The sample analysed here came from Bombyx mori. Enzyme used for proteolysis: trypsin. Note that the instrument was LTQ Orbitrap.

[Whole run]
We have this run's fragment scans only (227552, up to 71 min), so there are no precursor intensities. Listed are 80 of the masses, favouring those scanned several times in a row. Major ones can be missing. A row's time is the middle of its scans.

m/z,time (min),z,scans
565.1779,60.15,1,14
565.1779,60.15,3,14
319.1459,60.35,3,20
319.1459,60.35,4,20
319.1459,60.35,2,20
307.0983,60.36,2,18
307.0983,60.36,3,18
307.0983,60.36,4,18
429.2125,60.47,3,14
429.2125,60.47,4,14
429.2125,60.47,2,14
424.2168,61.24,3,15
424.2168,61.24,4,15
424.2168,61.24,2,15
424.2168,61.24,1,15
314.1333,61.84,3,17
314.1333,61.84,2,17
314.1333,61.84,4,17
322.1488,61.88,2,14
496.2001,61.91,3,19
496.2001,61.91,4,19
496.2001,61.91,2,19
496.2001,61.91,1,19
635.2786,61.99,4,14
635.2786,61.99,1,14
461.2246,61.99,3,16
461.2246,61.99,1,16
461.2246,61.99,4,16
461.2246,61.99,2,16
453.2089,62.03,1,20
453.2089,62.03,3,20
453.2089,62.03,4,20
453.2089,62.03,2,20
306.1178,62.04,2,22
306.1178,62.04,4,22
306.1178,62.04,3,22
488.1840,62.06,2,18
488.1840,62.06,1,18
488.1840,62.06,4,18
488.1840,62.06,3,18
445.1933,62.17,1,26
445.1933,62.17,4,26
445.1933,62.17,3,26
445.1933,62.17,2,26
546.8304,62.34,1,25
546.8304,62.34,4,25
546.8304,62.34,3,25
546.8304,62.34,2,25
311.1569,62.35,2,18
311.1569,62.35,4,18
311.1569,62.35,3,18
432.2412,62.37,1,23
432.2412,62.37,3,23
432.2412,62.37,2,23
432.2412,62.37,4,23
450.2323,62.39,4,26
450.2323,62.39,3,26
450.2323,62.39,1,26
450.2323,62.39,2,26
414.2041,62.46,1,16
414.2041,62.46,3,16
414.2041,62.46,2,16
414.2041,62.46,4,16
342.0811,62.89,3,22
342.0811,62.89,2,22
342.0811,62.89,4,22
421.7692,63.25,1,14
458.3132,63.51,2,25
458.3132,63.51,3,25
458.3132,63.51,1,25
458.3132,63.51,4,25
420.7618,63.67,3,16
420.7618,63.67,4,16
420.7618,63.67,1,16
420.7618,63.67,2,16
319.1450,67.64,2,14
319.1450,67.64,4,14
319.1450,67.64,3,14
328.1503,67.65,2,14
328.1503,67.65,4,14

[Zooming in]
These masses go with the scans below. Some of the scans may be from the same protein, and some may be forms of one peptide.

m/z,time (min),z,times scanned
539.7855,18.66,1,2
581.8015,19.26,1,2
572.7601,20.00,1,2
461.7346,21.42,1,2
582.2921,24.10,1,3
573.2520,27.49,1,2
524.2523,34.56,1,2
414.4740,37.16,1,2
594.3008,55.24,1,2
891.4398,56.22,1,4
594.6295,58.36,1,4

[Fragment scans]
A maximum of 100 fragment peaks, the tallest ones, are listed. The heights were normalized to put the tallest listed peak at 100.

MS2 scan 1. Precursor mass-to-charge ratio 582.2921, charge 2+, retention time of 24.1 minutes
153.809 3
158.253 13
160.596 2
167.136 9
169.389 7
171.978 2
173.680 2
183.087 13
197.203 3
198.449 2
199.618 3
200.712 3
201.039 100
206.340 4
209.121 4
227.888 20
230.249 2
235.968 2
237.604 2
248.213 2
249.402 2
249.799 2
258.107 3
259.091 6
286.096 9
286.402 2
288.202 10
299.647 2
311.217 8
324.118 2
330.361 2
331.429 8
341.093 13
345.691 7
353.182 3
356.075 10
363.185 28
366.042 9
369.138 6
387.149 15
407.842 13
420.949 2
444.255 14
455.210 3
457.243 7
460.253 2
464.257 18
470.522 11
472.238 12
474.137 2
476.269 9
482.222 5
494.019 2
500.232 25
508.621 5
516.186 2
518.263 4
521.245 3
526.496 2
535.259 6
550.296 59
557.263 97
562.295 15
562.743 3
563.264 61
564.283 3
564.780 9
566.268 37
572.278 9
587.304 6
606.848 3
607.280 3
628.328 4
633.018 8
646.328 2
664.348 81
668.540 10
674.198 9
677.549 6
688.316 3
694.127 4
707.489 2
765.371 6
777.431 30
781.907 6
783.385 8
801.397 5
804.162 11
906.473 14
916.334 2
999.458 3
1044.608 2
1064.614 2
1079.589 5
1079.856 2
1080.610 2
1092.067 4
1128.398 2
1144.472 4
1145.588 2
Matches: {"AGQ(deam)EISTISQ(deam)K": "near certain"}
Protein: Apolipophorins (A0A8R2AHC4)
Assignments:
258.107	b(3)
363.185	y(3)
369.138	b(4)-H2O
387.149	b(4)
472.238	a(5)
476.269	y(4)
482.222	b(5)-H2O
500.232	b(5)
518.263	y(9)^2
664.348	y(6)
688.316	b(7)
777.431	y(7)
783.385	b(8)-H2O
801.397	b(8)
906.473	y(8)
999.458	b(10)-H2O

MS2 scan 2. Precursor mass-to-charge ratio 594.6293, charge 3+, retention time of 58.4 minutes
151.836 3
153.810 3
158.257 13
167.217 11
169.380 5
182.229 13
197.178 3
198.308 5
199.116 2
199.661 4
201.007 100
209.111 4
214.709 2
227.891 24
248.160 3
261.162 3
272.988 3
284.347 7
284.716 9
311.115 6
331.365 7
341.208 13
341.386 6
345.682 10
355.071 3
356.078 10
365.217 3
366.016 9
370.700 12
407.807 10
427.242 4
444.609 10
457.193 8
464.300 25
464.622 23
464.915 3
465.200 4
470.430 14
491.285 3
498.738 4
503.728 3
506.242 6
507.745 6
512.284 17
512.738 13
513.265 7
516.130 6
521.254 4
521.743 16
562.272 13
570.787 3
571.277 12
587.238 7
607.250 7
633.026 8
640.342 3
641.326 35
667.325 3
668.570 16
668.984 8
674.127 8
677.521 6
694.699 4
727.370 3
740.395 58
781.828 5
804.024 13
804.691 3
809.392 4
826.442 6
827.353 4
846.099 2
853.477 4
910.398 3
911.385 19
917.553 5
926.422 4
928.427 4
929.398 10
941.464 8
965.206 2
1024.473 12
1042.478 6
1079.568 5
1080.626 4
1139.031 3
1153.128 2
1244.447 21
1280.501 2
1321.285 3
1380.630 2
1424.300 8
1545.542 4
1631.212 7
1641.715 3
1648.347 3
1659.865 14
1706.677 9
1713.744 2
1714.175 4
Matches: {"ELSHAFN(deam)EIVQ(deam)FFAK": "likely"}
Protein: Apolipophorins (A0A8R2AHC4), if the peptide is right
Assignments:
365.217	y(3)
370.700	y(6)^2
427.242	y(7)^2
465.200	b(8)^2
512.284	y(4)
512.738	b(9)-H2O^2
521.743	b(9)^2
562.272	b(10)-H2O^2
571.277	b(10)^2
641.326	y(5)
740.395	y(6)
853.477	y(7)
911.385	b(8)-H2O
929.398	b(8)
1024.473	b(9)-H2O
1042.478	b(9)

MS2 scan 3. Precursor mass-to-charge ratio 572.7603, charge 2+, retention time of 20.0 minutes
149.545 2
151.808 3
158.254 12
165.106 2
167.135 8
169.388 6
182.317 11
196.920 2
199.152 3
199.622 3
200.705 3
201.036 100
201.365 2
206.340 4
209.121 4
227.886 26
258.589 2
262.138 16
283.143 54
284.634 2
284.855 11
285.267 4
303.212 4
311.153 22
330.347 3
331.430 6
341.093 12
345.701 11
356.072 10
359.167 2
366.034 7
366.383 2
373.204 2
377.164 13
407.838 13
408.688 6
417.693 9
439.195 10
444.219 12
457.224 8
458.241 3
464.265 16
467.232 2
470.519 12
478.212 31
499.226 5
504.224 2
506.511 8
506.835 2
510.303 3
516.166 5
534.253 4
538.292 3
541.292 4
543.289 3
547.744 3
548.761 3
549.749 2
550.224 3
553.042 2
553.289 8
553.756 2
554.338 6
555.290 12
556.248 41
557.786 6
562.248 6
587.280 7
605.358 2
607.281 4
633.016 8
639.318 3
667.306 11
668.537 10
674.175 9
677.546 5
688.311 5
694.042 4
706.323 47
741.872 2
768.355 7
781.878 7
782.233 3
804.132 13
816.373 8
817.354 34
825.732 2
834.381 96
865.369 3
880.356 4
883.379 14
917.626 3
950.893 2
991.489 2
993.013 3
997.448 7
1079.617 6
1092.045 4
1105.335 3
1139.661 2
Matches: {"FYQEVTDDK": "near certain"}
Protein: Apolipophorins (A0A8R2AHC4)
Assignments:
262.138	y(2)
283.143	a(2)
377.164	y(3)
408.688	y(7)-H2O^2
417.693	y(7)^2
439.195	b(3)
478.212	y(4)
499.226	y(8)^2
550.224	b(4)-H2O
667.306	b(5)
688.311	y(6)-H2O
706.323	y(6)
768.355	b(6)
816.373	y(7)-H2O
817.354	y(7)-NH3
834.381	y(7)
865.369	b(7)-H2O
883.379	b(7)
997.448	y(8)

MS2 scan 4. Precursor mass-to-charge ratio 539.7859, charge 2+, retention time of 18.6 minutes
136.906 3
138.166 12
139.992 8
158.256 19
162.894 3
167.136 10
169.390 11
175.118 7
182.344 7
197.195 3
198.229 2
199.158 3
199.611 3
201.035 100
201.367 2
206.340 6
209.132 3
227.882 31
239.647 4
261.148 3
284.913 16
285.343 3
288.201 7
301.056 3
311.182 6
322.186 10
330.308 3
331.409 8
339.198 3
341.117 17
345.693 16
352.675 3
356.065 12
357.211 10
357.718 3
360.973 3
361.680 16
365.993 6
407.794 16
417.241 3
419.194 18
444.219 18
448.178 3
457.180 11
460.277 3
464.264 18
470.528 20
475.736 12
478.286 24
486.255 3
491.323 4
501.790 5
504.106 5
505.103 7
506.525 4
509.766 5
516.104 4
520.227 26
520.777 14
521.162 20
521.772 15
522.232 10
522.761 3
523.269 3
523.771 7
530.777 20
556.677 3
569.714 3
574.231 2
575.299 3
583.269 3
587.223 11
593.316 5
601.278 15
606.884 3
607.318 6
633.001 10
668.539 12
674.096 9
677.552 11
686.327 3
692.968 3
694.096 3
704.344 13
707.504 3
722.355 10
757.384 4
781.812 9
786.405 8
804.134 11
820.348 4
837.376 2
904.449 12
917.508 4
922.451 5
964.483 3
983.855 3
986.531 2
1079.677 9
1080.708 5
Matches: {"KIDEDFRR": "near certain"}
Protein: Apolipophorins (A0A8R2AHC4)
Assignments:
175.118	y(1)
339.198	b(3)-H2O
352.675	y(5)-H2O^2
357.211	b(3)
361.680	y(5)^2
419.194	y(6)^2
444.219	b(7)-NH3^2
460.277	y(3)-H2O
475.736	y(7)^2
478.286	y(3)
486.255	b(4)
530.777	precursor-H2O^2
575.299	y(4)-H2O
583.269	b(5)-H2O
593.316	y(4)
601.278	b(5)
704.344	y(5)-H2O
722.355	y(5)
820.348	y(6)-NH3
837.376	y(6)
904.449	b(7)

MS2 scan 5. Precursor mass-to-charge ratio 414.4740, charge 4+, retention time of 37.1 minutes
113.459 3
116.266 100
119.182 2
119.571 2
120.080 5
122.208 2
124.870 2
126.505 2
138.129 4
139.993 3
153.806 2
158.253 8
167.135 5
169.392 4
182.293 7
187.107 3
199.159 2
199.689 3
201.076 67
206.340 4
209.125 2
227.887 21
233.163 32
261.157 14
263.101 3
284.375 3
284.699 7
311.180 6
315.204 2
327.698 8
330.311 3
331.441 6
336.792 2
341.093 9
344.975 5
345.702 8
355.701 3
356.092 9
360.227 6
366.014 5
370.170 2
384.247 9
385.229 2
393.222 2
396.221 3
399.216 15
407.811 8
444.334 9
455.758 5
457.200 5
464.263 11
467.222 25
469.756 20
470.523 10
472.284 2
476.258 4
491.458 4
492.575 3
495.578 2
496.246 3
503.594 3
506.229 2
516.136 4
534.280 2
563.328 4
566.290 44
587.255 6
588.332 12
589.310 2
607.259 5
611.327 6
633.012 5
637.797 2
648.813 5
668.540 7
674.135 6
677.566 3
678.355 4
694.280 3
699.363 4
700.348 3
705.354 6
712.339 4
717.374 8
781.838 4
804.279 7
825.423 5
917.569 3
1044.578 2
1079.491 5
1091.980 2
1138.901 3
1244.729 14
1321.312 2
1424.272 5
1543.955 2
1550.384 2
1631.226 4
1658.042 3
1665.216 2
Matches: {"N(deam)IAHGALFLQ(deam)DNLVK": "toss-up"}
Protein: Apolipophorins (A0A8R2AHC4), if the peptide is right
Assignments:
120.080	imm(F)
469.756	b(9)^2
476.258	y(13)^3
534.280	b(10)^2
588.332	y(5)
648.813	b(12)^2
678.355	b(7)
699.363	y(6)-H2O
700.348	y(6)-NH3
705.354	b(13)^2
717.374	y(6)
825.423	b(8)

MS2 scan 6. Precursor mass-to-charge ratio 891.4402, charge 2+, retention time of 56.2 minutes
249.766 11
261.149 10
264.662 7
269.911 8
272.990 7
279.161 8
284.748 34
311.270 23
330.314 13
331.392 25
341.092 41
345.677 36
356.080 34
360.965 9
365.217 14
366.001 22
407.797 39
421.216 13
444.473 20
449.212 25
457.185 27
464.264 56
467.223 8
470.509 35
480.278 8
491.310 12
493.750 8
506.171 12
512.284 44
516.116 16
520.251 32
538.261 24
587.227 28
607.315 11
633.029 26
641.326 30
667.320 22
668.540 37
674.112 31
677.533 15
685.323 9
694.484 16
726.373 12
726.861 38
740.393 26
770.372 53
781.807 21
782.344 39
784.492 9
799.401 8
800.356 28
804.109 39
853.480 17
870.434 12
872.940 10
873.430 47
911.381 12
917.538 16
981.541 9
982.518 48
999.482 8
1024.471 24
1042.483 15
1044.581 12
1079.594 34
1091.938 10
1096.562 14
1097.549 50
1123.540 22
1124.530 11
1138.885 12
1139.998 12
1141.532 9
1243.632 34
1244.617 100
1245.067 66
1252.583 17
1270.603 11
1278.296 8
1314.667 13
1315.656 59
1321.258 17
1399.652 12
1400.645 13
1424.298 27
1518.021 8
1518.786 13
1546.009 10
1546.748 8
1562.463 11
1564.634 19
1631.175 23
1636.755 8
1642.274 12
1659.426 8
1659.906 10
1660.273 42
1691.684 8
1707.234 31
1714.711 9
Matches: {"ELSHAFN(deam)EIVQ(deam)FFAK": "near certain"}
Protein: Apolipophorins (A0A8R2AHC4)
Assignments:
365.217	y(3)
449.212	b(4)-H2O
467.223	b(4)
512.284	y(4)
520.251	b(5)-H2O
538.261	b(5)
641.326	y(5)
667.320	b(6)-H2O
685.323	b(6)
726.861	y(12)^2
740.393	y(6)
770.372	y(13)^2
782.344	b(7)-H2O
800.356	b(7)
853.480	y(7)
911.381	b(8)-H2O
982.518	y(8)
1024.471	b(9)-H2O
1042.483	b(9)
1097.549	y(9)
1123.540	b(10)-H2O
1124.530	b(10)-NH3
1244.617	y(10)
1252.583	b(11)-H2O
1270.603	b(11)
1315.656	y(11)
1399.652	b(12)-H2O
1400.645	b(12)-NH3

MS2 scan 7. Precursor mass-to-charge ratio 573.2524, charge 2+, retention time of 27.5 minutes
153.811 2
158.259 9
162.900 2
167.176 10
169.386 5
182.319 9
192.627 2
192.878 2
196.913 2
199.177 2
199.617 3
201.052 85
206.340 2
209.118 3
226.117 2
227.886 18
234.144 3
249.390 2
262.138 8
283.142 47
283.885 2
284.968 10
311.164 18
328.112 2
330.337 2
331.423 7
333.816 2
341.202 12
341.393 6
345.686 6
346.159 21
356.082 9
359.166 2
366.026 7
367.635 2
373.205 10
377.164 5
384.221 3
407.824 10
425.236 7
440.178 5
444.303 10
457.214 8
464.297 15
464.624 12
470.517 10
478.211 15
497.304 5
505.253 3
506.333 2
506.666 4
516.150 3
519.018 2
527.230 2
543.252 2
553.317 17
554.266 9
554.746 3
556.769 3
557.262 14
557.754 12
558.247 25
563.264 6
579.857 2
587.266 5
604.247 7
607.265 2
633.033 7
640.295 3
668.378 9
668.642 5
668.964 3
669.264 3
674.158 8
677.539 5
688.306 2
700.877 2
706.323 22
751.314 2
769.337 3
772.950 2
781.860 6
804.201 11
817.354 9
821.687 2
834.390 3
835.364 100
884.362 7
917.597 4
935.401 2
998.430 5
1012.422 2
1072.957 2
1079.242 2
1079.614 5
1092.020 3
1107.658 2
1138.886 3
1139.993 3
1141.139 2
Relative to scan 3, this peptide measures about 0.98 Da heavier. The peaks in common include scan 3's y(2), y(3), y(4) and y(6). Shifted by that mass: that scan's b(3) to 440.178, b(6) to 769.337, b(7) to 884.362, y(7) to 835.364, y(8) to 998.430.
Matches: {"FYQ(deam)EVTDDK": "near certain"}
Protein: Apolipophorins (A0A8R2AHC4)
Assignments:
262.138	y(2)
283.142	a(2)
377.164	y(3)
440.178	b(3)
478.211	y(4)
688.306	y(6)-H2O
706.323	y(6)
769.337	b(6)
817.354	y(7)-H2O
835.364	y(7)
884.362	b(7)
998.430	y(8)

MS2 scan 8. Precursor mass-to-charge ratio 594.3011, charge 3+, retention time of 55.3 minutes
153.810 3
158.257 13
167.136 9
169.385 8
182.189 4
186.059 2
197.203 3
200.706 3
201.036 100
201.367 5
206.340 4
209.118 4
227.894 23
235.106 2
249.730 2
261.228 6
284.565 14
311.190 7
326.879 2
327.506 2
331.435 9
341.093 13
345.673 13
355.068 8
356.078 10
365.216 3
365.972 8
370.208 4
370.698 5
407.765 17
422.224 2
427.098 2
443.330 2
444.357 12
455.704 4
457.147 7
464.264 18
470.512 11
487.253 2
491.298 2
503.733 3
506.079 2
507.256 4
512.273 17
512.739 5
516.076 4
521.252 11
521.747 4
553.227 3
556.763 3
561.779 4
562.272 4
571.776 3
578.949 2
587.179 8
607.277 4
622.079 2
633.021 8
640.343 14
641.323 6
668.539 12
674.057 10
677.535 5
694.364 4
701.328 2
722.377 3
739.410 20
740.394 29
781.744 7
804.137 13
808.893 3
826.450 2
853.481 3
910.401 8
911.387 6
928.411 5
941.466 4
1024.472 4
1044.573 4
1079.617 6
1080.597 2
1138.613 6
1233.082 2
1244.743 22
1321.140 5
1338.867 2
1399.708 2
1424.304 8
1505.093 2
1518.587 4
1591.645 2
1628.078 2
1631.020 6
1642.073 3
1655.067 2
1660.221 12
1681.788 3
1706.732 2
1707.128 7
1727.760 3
Matches: {"ELSHAFNEIVQ(deam)FFAK": "toss-up"}
Protein: Apolipophorins (A0A8R2AHC4), if the peptide is right
Assignments:
365.216	y(3)
370.698	y(6)^2
455.704	b(8)-H2O^2
512.739	b(9)-NH3^2
521.252	b(9)^2
561.779	b(10)-H2O^2
562.272	b(10)-NH3^2
641.323	y(5)
740.394	y(6)
808.893	b(14)-H2O^2
853.481	y(7)
910.401	b(8)-H2O
911.387	b(8)-NH3
928.411	b(8)
1024.472	b(9)-NH3

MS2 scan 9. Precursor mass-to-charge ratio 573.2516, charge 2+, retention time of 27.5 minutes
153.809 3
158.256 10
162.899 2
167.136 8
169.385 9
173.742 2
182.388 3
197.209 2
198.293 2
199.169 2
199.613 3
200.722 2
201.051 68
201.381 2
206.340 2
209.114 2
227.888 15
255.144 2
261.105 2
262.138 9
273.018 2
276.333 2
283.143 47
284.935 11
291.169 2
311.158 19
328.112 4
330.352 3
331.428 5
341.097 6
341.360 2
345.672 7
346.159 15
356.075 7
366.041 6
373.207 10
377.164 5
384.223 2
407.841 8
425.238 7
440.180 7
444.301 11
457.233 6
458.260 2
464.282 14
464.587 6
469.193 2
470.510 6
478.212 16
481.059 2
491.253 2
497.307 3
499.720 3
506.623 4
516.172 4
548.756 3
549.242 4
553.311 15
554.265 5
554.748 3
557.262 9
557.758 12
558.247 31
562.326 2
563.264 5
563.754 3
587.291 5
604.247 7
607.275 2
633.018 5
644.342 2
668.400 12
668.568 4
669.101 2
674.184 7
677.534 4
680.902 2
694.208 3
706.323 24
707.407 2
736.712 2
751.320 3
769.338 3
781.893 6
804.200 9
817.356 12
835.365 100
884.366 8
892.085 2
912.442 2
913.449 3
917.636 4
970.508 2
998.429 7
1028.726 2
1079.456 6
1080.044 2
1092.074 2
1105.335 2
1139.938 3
The same precursor as scan 7 and at about the same time. Shared peaks include that scan's b(6), b(7), y(2), y(3), y(4), y(6), y(7) and y(8).
Matches: {"FYQ(deam)EVTDDK": "near certain"}
Protein: Apolipophorins (A0A8R2AHC4)
Assignments:
262.138	y(2)
283.143	a(2)
377.164	y(3)
440.180	b(3)
478.212	y(4)
499.720	y(8)^2
706.323	y(6)
751.320	b(6)-H2O
769.338	b(6)
817.356	y(7)-H2O
835.365	y(7)
884.366	b(7)
998.429	y(8)

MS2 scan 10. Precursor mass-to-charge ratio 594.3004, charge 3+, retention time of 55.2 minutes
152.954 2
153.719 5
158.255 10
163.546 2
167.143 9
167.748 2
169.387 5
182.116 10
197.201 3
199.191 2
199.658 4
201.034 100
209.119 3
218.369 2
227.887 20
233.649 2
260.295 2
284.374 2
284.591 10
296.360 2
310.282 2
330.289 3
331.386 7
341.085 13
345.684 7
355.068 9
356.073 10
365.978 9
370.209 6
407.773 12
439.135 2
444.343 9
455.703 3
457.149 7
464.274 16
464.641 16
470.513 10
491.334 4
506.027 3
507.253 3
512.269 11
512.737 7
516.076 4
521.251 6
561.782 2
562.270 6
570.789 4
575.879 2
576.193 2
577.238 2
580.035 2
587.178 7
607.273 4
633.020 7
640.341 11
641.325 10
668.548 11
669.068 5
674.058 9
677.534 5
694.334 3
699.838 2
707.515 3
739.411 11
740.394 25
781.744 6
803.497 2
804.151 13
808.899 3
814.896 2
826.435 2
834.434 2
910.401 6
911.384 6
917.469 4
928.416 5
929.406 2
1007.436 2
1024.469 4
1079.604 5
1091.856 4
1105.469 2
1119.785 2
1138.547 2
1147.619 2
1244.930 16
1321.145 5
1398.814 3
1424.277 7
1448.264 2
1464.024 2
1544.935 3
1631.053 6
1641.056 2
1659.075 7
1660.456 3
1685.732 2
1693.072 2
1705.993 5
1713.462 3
Matches: unidentified

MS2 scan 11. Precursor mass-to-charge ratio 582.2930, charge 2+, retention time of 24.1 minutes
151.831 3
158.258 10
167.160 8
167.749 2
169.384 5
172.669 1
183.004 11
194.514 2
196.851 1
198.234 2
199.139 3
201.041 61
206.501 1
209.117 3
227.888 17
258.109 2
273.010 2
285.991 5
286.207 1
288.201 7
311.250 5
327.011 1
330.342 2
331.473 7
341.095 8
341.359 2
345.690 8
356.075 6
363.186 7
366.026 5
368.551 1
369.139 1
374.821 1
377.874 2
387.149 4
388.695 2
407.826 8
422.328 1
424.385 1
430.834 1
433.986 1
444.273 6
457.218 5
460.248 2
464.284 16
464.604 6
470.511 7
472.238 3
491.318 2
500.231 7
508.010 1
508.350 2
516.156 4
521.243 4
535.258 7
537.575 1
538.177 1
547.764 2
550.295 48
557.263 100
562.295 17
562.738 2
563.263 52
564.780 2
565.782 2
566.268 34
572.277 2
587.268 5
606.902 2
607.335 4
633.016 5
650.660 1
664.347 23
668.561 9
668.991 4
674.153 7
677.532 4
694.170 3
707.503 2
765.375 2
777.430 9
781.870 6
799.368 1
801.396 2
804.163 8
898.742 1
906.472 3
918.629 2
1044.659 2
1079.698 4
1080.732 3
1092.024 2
Matches: {"AGQ(deam)EISTISQ(deam)K": "long shot"}
Protein: Apolipophorins (A0A8R2AHC4), if the peptide is right
Assignments:
258.109	b(3)
363.186	y(3)
369.139	b(4)-H2O
387.149	b(4)
472.238	a(5)
500.231	b(5)
587.268	b(6)
664.347	y(6)
777.430	y(7)
801.396	b(8)
906.472	y(8)

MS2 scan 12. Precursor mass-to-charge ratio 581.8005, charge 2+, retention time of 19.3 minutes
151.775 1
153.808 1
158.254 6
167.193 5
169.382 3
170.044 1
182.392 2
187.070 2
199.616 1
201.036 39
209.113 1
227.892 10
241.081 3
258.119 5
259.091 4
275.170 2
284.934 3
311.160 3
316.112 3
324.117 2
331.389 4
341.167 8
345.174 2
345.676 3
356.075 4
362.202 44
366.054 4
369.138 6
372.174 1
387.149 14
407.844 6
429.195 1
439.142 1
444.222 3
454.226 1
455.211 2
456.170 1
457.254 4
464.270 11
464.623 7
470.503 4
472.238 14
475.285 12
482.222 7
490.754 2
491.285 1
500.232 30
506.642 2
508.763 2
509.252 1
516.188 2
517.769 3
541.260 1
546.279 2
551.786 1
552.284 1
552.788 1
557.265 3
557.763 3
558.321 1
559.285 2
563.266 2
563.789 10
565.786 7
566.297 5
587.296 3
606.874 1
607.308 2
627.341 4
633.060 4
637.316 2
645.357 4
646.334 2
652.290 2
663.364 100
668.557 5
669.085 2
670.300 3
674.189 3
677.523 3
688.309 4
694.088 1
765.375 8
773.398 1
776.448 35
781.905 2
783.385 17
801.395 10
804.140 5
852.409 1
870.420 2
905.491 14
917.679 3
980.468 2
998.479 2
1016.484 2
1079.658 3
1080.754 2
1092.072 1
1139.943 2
Against scan 1, the neutral mass is about 0.98 Da lighter. Shared peaks include scan 1's b(4), b(5), b(7) and b(8). Shifted by that mass: scan 1's y(3) to 362.202, y(4) to 475.285, y(6) to 663.364, y(7) to 776.448, y(8) to 905.491.
Matches: {"AGQ(deam)EISTISQK": "near certain"}
Protein: Apolipophorins (A0A8R2AHC4)
Assignments:
187.070	internal GQ(deam)
241.081	b(3)-NH3
259.091	internal Q(deam)E
275.170	y(2)
316.112	internal GQ(deam)E
345.174	y(3)-NH3
362.202	y(3)
369.138	b(4)-H2O
372.174	internal Q(deam)EI
387.149	b(4)
429.195	internal GQ(deam)EI
472.238	a(5)
475.285	y(4)
482.222	b(5)-H2O
500.232	b(5)
508.763	y(9)-H2O^2
509.252	y(9)-NH3^2
517.769	y(9)^2
546.279	y(10)^2
558.321	y(5)-H2O
645.357	y(6)-H2O
646.334	y(6)-NH3
663.364	y(6)
670.300	b(7)-H2O
688.309	b(7)
773.398	a(8)
776.448	y(7)
783.385	b(8)-H2O
801.395	b(8)
870.420	b(9)-H2O
905.491	y(8)
998.479	b(10)-H2O
1016.484	b(10)

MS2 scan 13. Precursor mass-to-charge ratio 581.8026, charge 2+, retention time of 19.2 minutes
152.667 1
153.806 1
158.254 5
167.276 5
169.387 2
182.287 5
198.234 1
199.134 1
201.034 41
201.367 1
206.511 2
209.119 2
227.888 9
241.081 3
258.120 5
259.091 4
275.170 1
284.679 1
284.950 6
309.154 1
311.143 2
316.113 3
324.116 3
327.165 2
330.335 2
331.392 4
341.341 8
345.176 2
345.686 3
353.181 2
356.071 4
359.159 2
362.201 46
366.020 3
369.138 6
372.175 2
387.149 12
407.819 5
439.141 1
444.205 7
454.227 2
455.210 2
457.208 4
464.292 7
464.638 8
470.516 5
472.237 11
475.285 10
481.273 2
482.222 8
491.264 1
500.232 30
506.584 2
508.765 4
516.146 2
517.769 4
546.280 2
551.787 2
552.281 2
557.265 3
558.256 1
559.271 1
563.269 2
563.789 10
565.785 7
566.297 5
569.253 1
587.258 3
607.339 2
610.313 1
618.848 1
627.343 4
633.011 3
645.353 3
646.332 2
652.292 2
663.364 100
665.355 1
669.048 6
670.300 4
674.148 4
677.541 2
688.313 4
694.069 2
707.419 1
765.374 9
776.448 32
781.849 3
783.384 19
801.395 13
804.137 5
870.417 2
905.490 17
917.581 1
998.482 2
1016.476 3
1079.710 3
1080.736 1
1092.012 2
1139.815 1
Same precursor as scan 12 and at about the same time. The peaks in common include that scan's y(2), y(3), y(4), y(6), y(7), y(8), y(9)^2 and y(10)^2.
Matches: {"AGQ(deam)EISTISQK": "near certain"}
Protein: Apolipophorins (A0A8R2AHC4)
Assignments:
241.081	b(3)-NH3
259.091	internal Q(deam)E
275.170	y(2)
316.113	internal GQ(deam)E
345.176	y(3)-NH3
362.201	y(3)
369.138	b(4)-H2O
372.175	internal Q(deam)EI
387.149	b(4)
472.237	a(5)
475.285	y(4)
482.222	b(5)-H2O
500.232	b(5)
508.765	y(9)-H2O^2
517.769	y(9)^2
546.280	y(10)^2
559.271	a(6)
569.253	b(6)-H2O
587.258	b(6)
645.353	y(6)-H2O
646.332	y(6)-NH3
663.364	y(6)
670.300	b(7)-H2O
688.313	b(7)
776.448	y(7)
783.384	b(8)-H2O
801.395	b(8)
870.417	b(9)-H2O
905.490	y(8)
998.482	b(10)-H2O
1016.476	b(10)

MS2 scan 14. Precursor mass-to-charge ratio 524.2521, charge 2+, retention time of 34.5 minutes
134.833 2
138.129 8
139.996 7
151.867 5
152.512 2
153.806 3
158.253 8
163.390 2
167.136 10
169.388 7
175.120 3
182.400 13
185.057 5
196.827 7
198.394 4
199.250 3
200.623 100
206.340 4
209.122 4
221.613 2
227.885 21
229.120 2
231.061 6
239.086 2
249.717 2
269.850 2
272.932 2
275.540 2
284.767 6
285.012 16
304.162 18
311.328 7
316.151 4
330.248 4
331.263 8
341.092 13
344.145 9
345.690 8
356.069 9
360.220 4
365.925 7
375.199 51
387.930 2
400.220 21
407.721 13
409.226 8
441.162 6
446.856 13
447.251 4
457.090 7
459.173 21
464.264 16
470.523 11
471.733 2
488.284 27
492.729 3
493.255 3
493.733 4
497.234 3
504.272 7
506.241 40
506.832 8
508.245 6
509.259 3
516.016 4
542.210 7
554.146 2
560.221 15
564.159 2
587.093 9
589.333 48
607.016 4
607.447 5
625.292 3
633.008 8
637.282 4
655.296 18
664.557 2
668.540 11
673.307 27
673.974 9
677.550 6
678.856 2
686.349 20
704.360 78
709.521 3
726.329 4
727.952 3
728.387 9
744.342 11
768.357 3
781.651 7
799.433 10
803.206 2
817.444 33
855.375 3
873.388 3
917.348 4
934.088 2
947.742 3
Matches: {"N(deam)DLDTLAER": "near certain"}
Protein: Apolipophorins (A0A8R2AHC4)
Assignments:
175.120	y(1)
229.120	internal DL
231.061	b(2)
304.162	y(2)
316.151	a(3)
344.145	b(3)
375.199	y(3)
400.220	y(7)-H2O^2
409.226	y(7)^2
441.162	b(4)-H2O
459.173	b(4)
488.284	y(4)
542.210	b(5)-H2O
560.221	b(5)
589.333	y(5)
655.296	b(6)-H2O
673.307	b(6)
686.349	y(6)-H2O
704.360	y(6)
726.329	b(7)-H2O
744.342	b(7)
799.433	y(7)-H2O
817.444	y(7)
855.375	b(8)-H2O
873.388	b(8)

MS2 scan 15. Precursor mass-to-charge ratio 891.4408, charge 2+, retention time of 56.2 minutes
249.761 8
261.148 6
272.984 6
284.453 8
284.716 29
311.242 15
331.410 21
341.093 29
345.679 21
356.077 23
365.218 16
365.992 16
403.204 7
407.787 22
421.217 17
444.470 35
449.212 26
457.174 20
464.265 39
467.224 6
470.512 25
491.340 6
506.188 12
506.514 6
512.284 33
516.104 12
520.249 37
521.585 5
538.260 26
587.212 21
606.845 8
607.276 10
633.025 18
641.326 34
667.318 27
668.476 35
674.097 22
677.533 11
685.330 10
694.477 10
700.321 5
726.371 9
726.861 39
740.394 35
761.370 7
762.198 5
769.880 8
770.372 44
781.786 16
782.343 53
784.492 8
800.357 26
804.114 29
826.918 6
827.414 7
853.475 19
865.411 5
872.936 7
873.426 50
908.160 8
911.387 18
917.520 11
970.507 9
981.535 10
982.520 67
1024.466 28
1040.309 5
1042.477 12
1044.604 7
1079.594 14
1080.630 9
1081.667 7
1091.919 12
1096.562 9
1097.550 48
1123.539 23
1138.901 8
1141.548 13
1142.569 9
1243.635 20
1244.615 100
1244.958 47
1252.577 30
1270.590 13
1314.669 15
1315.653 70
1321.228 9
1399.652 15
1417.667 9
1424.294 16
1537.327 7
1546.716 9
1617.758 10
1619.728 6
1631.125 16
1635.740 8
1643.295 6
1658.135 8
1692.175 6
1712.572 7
Same precursor as scan 6 and at about the same time. Shared peaks include that scan's y(6), y(7), y(8), y(9), y(10), y(11), y(12)^2 and y(13)^2.
Matches: {"ELSHAFN(deam)EIVQ(deam)FFAK": "near certain"}
Protein: Apolipophorins (A0A8R2AHC4)
Assignments:
365.218	y(3)
449.212	b(4)-H2O
467.224	b(4)
512.284	y(4)
520.249	b(5)-H2O
538.260	b(5)
641.326	y(5)
667.318	b(6)-H2O
685.330	b(6)
700.321	b(12)-H2O^2
726.861	y(12)^2
740.394	y(6)
761.370	y(13)-H2O^2
770.372	y(13)^2
782.343	b(7)-H2O
800.357	b(7)
826.918	y(14)^2
827.414	y(14)^2 isotope
853.475	y(7)
911.387	b(8)-H2O
982.520	y(8)
1024.466	b(9)-H2O
1042.477	b(9)
1097.550	y(9)
1123.539	b(10)-H2O
1141.548	b(10)
1244.615	y(10)
1252.577	b(11)-H2O
1270.590	b(11)
1315.653	y(11)
1399.652	b(12)-H2O
1417.667	b(12)
1546.716	b(13)-H2O
1617.758	b(14)-H2O

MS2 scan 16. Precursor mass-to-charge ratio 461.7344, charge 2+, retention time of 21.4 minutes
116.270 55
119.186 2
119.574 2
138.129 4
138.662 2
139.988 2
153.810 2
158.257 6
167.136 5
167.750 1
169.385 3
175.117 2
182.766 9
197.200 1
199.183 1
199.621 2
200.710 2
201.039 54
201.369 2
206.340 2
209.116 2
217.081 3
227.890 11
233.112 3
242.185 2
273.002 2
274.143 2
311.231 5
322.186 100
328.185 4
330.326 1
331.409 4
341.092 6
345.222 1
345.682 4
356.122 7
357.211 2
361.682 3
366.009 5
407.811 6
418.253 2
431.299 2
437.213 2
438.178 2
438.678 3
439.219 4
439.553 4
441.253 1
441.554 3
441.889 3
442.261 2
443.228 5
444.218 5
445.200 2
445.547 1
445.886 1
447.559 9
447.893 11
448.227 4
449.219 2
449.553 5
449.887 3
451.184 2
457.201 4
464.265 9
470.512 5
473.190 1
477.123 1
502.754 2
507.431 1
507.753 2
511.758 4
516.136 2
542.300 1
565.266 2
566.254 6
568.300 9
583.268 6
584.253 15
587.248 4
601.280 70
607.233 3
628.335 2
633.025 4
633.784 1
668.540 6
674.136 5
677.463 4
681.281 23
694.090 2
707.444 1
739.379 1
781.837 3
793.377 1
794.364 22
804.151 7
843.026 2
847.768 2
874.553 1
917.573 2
Compared with scan 4, the neutral mass is about 156.10 Da lighter. Recurring here: scan 4's b(3), b(5) and y(1). Shifted by that mass: that scan's y(3) to 322.186 (y(2) here), y(4) to 437.213 (y(3) here), y(5) to 566.254 (y(4) here), y(6) to 681.281 (y(5) here).
Matches: {"KIDEDFR": "near certain"}
Protein: Apolipophorins (A0A8R2AHC4)
Assignments:
175.117	y(1)
242.185	b(2)
322.186	y(2)
357.211	b(3)
437.213	y(3)
566.254	y(4)
583.268	b(5)-H2O
584.253	b(5)-NH3
601.280	b(5)
681.281	y(5)
794.364	y(6)

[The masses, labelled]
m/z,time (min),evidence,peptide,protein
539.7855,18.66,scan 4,KIDEDFRR,Apolipophorins (A0A8R2AHC4)
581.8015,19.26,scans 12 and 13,AGQ(deam)EISTISQK,Apolipophorins (A0A8R2AHC4)
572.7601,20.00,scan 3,FYQEVTDDK,Apolipophorins (A0A8R2AHC4)
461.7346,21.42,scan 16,KIDEDFR,Apolipophorins (A0A8R2AHC4)
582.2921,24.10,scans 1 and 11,AGQ(deam)EISTISQ(deam)K,Apolipophorins (A0A8R2AHC4)
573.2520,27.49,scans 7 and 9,FYQ(deam)EVTDDK,Apolipophorins (A0A8R2AHC4)
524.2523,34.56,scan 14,N(deam)DLDTLAER,Apolipophorins (A0A8R2AHC4)
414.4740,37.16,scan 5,N(deam)IAHGALFLQ(deam)DNLVK (uncertain),"Apolipophorins (A0A8R2AHC4), if the peptide is right"
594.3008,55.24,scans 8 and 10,ELSHAFNEIVQ(deam)FFAK (only a guess),"Apolipophorins (A0A8R2AHC4), if the peptide is right"
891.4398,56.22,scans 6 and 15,ELSHAFN(deam)EIVQ(deam)FFAK,Apolipophorins (A0A8R2AHC4)
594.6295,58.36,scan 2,ELSHAFN(deam)EIVQ(deam)FFAK (uncertain),"Apolipophorins (A0A8R2AHC4), if the peptide is right"

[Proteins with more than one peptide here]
- Scans 1, 3, 4, 6, 7, 9, 12, 13, 14, 15 and 16: 6 peptides of Apolipophorins (A0A8R2AHC4). These scans cover residues 2394-2402, 2410-2420, 2427-2434, 2439-2447 and 2451-2465 of its 3317 residues. Scans 2, 5, 8 and 11 may belong here too.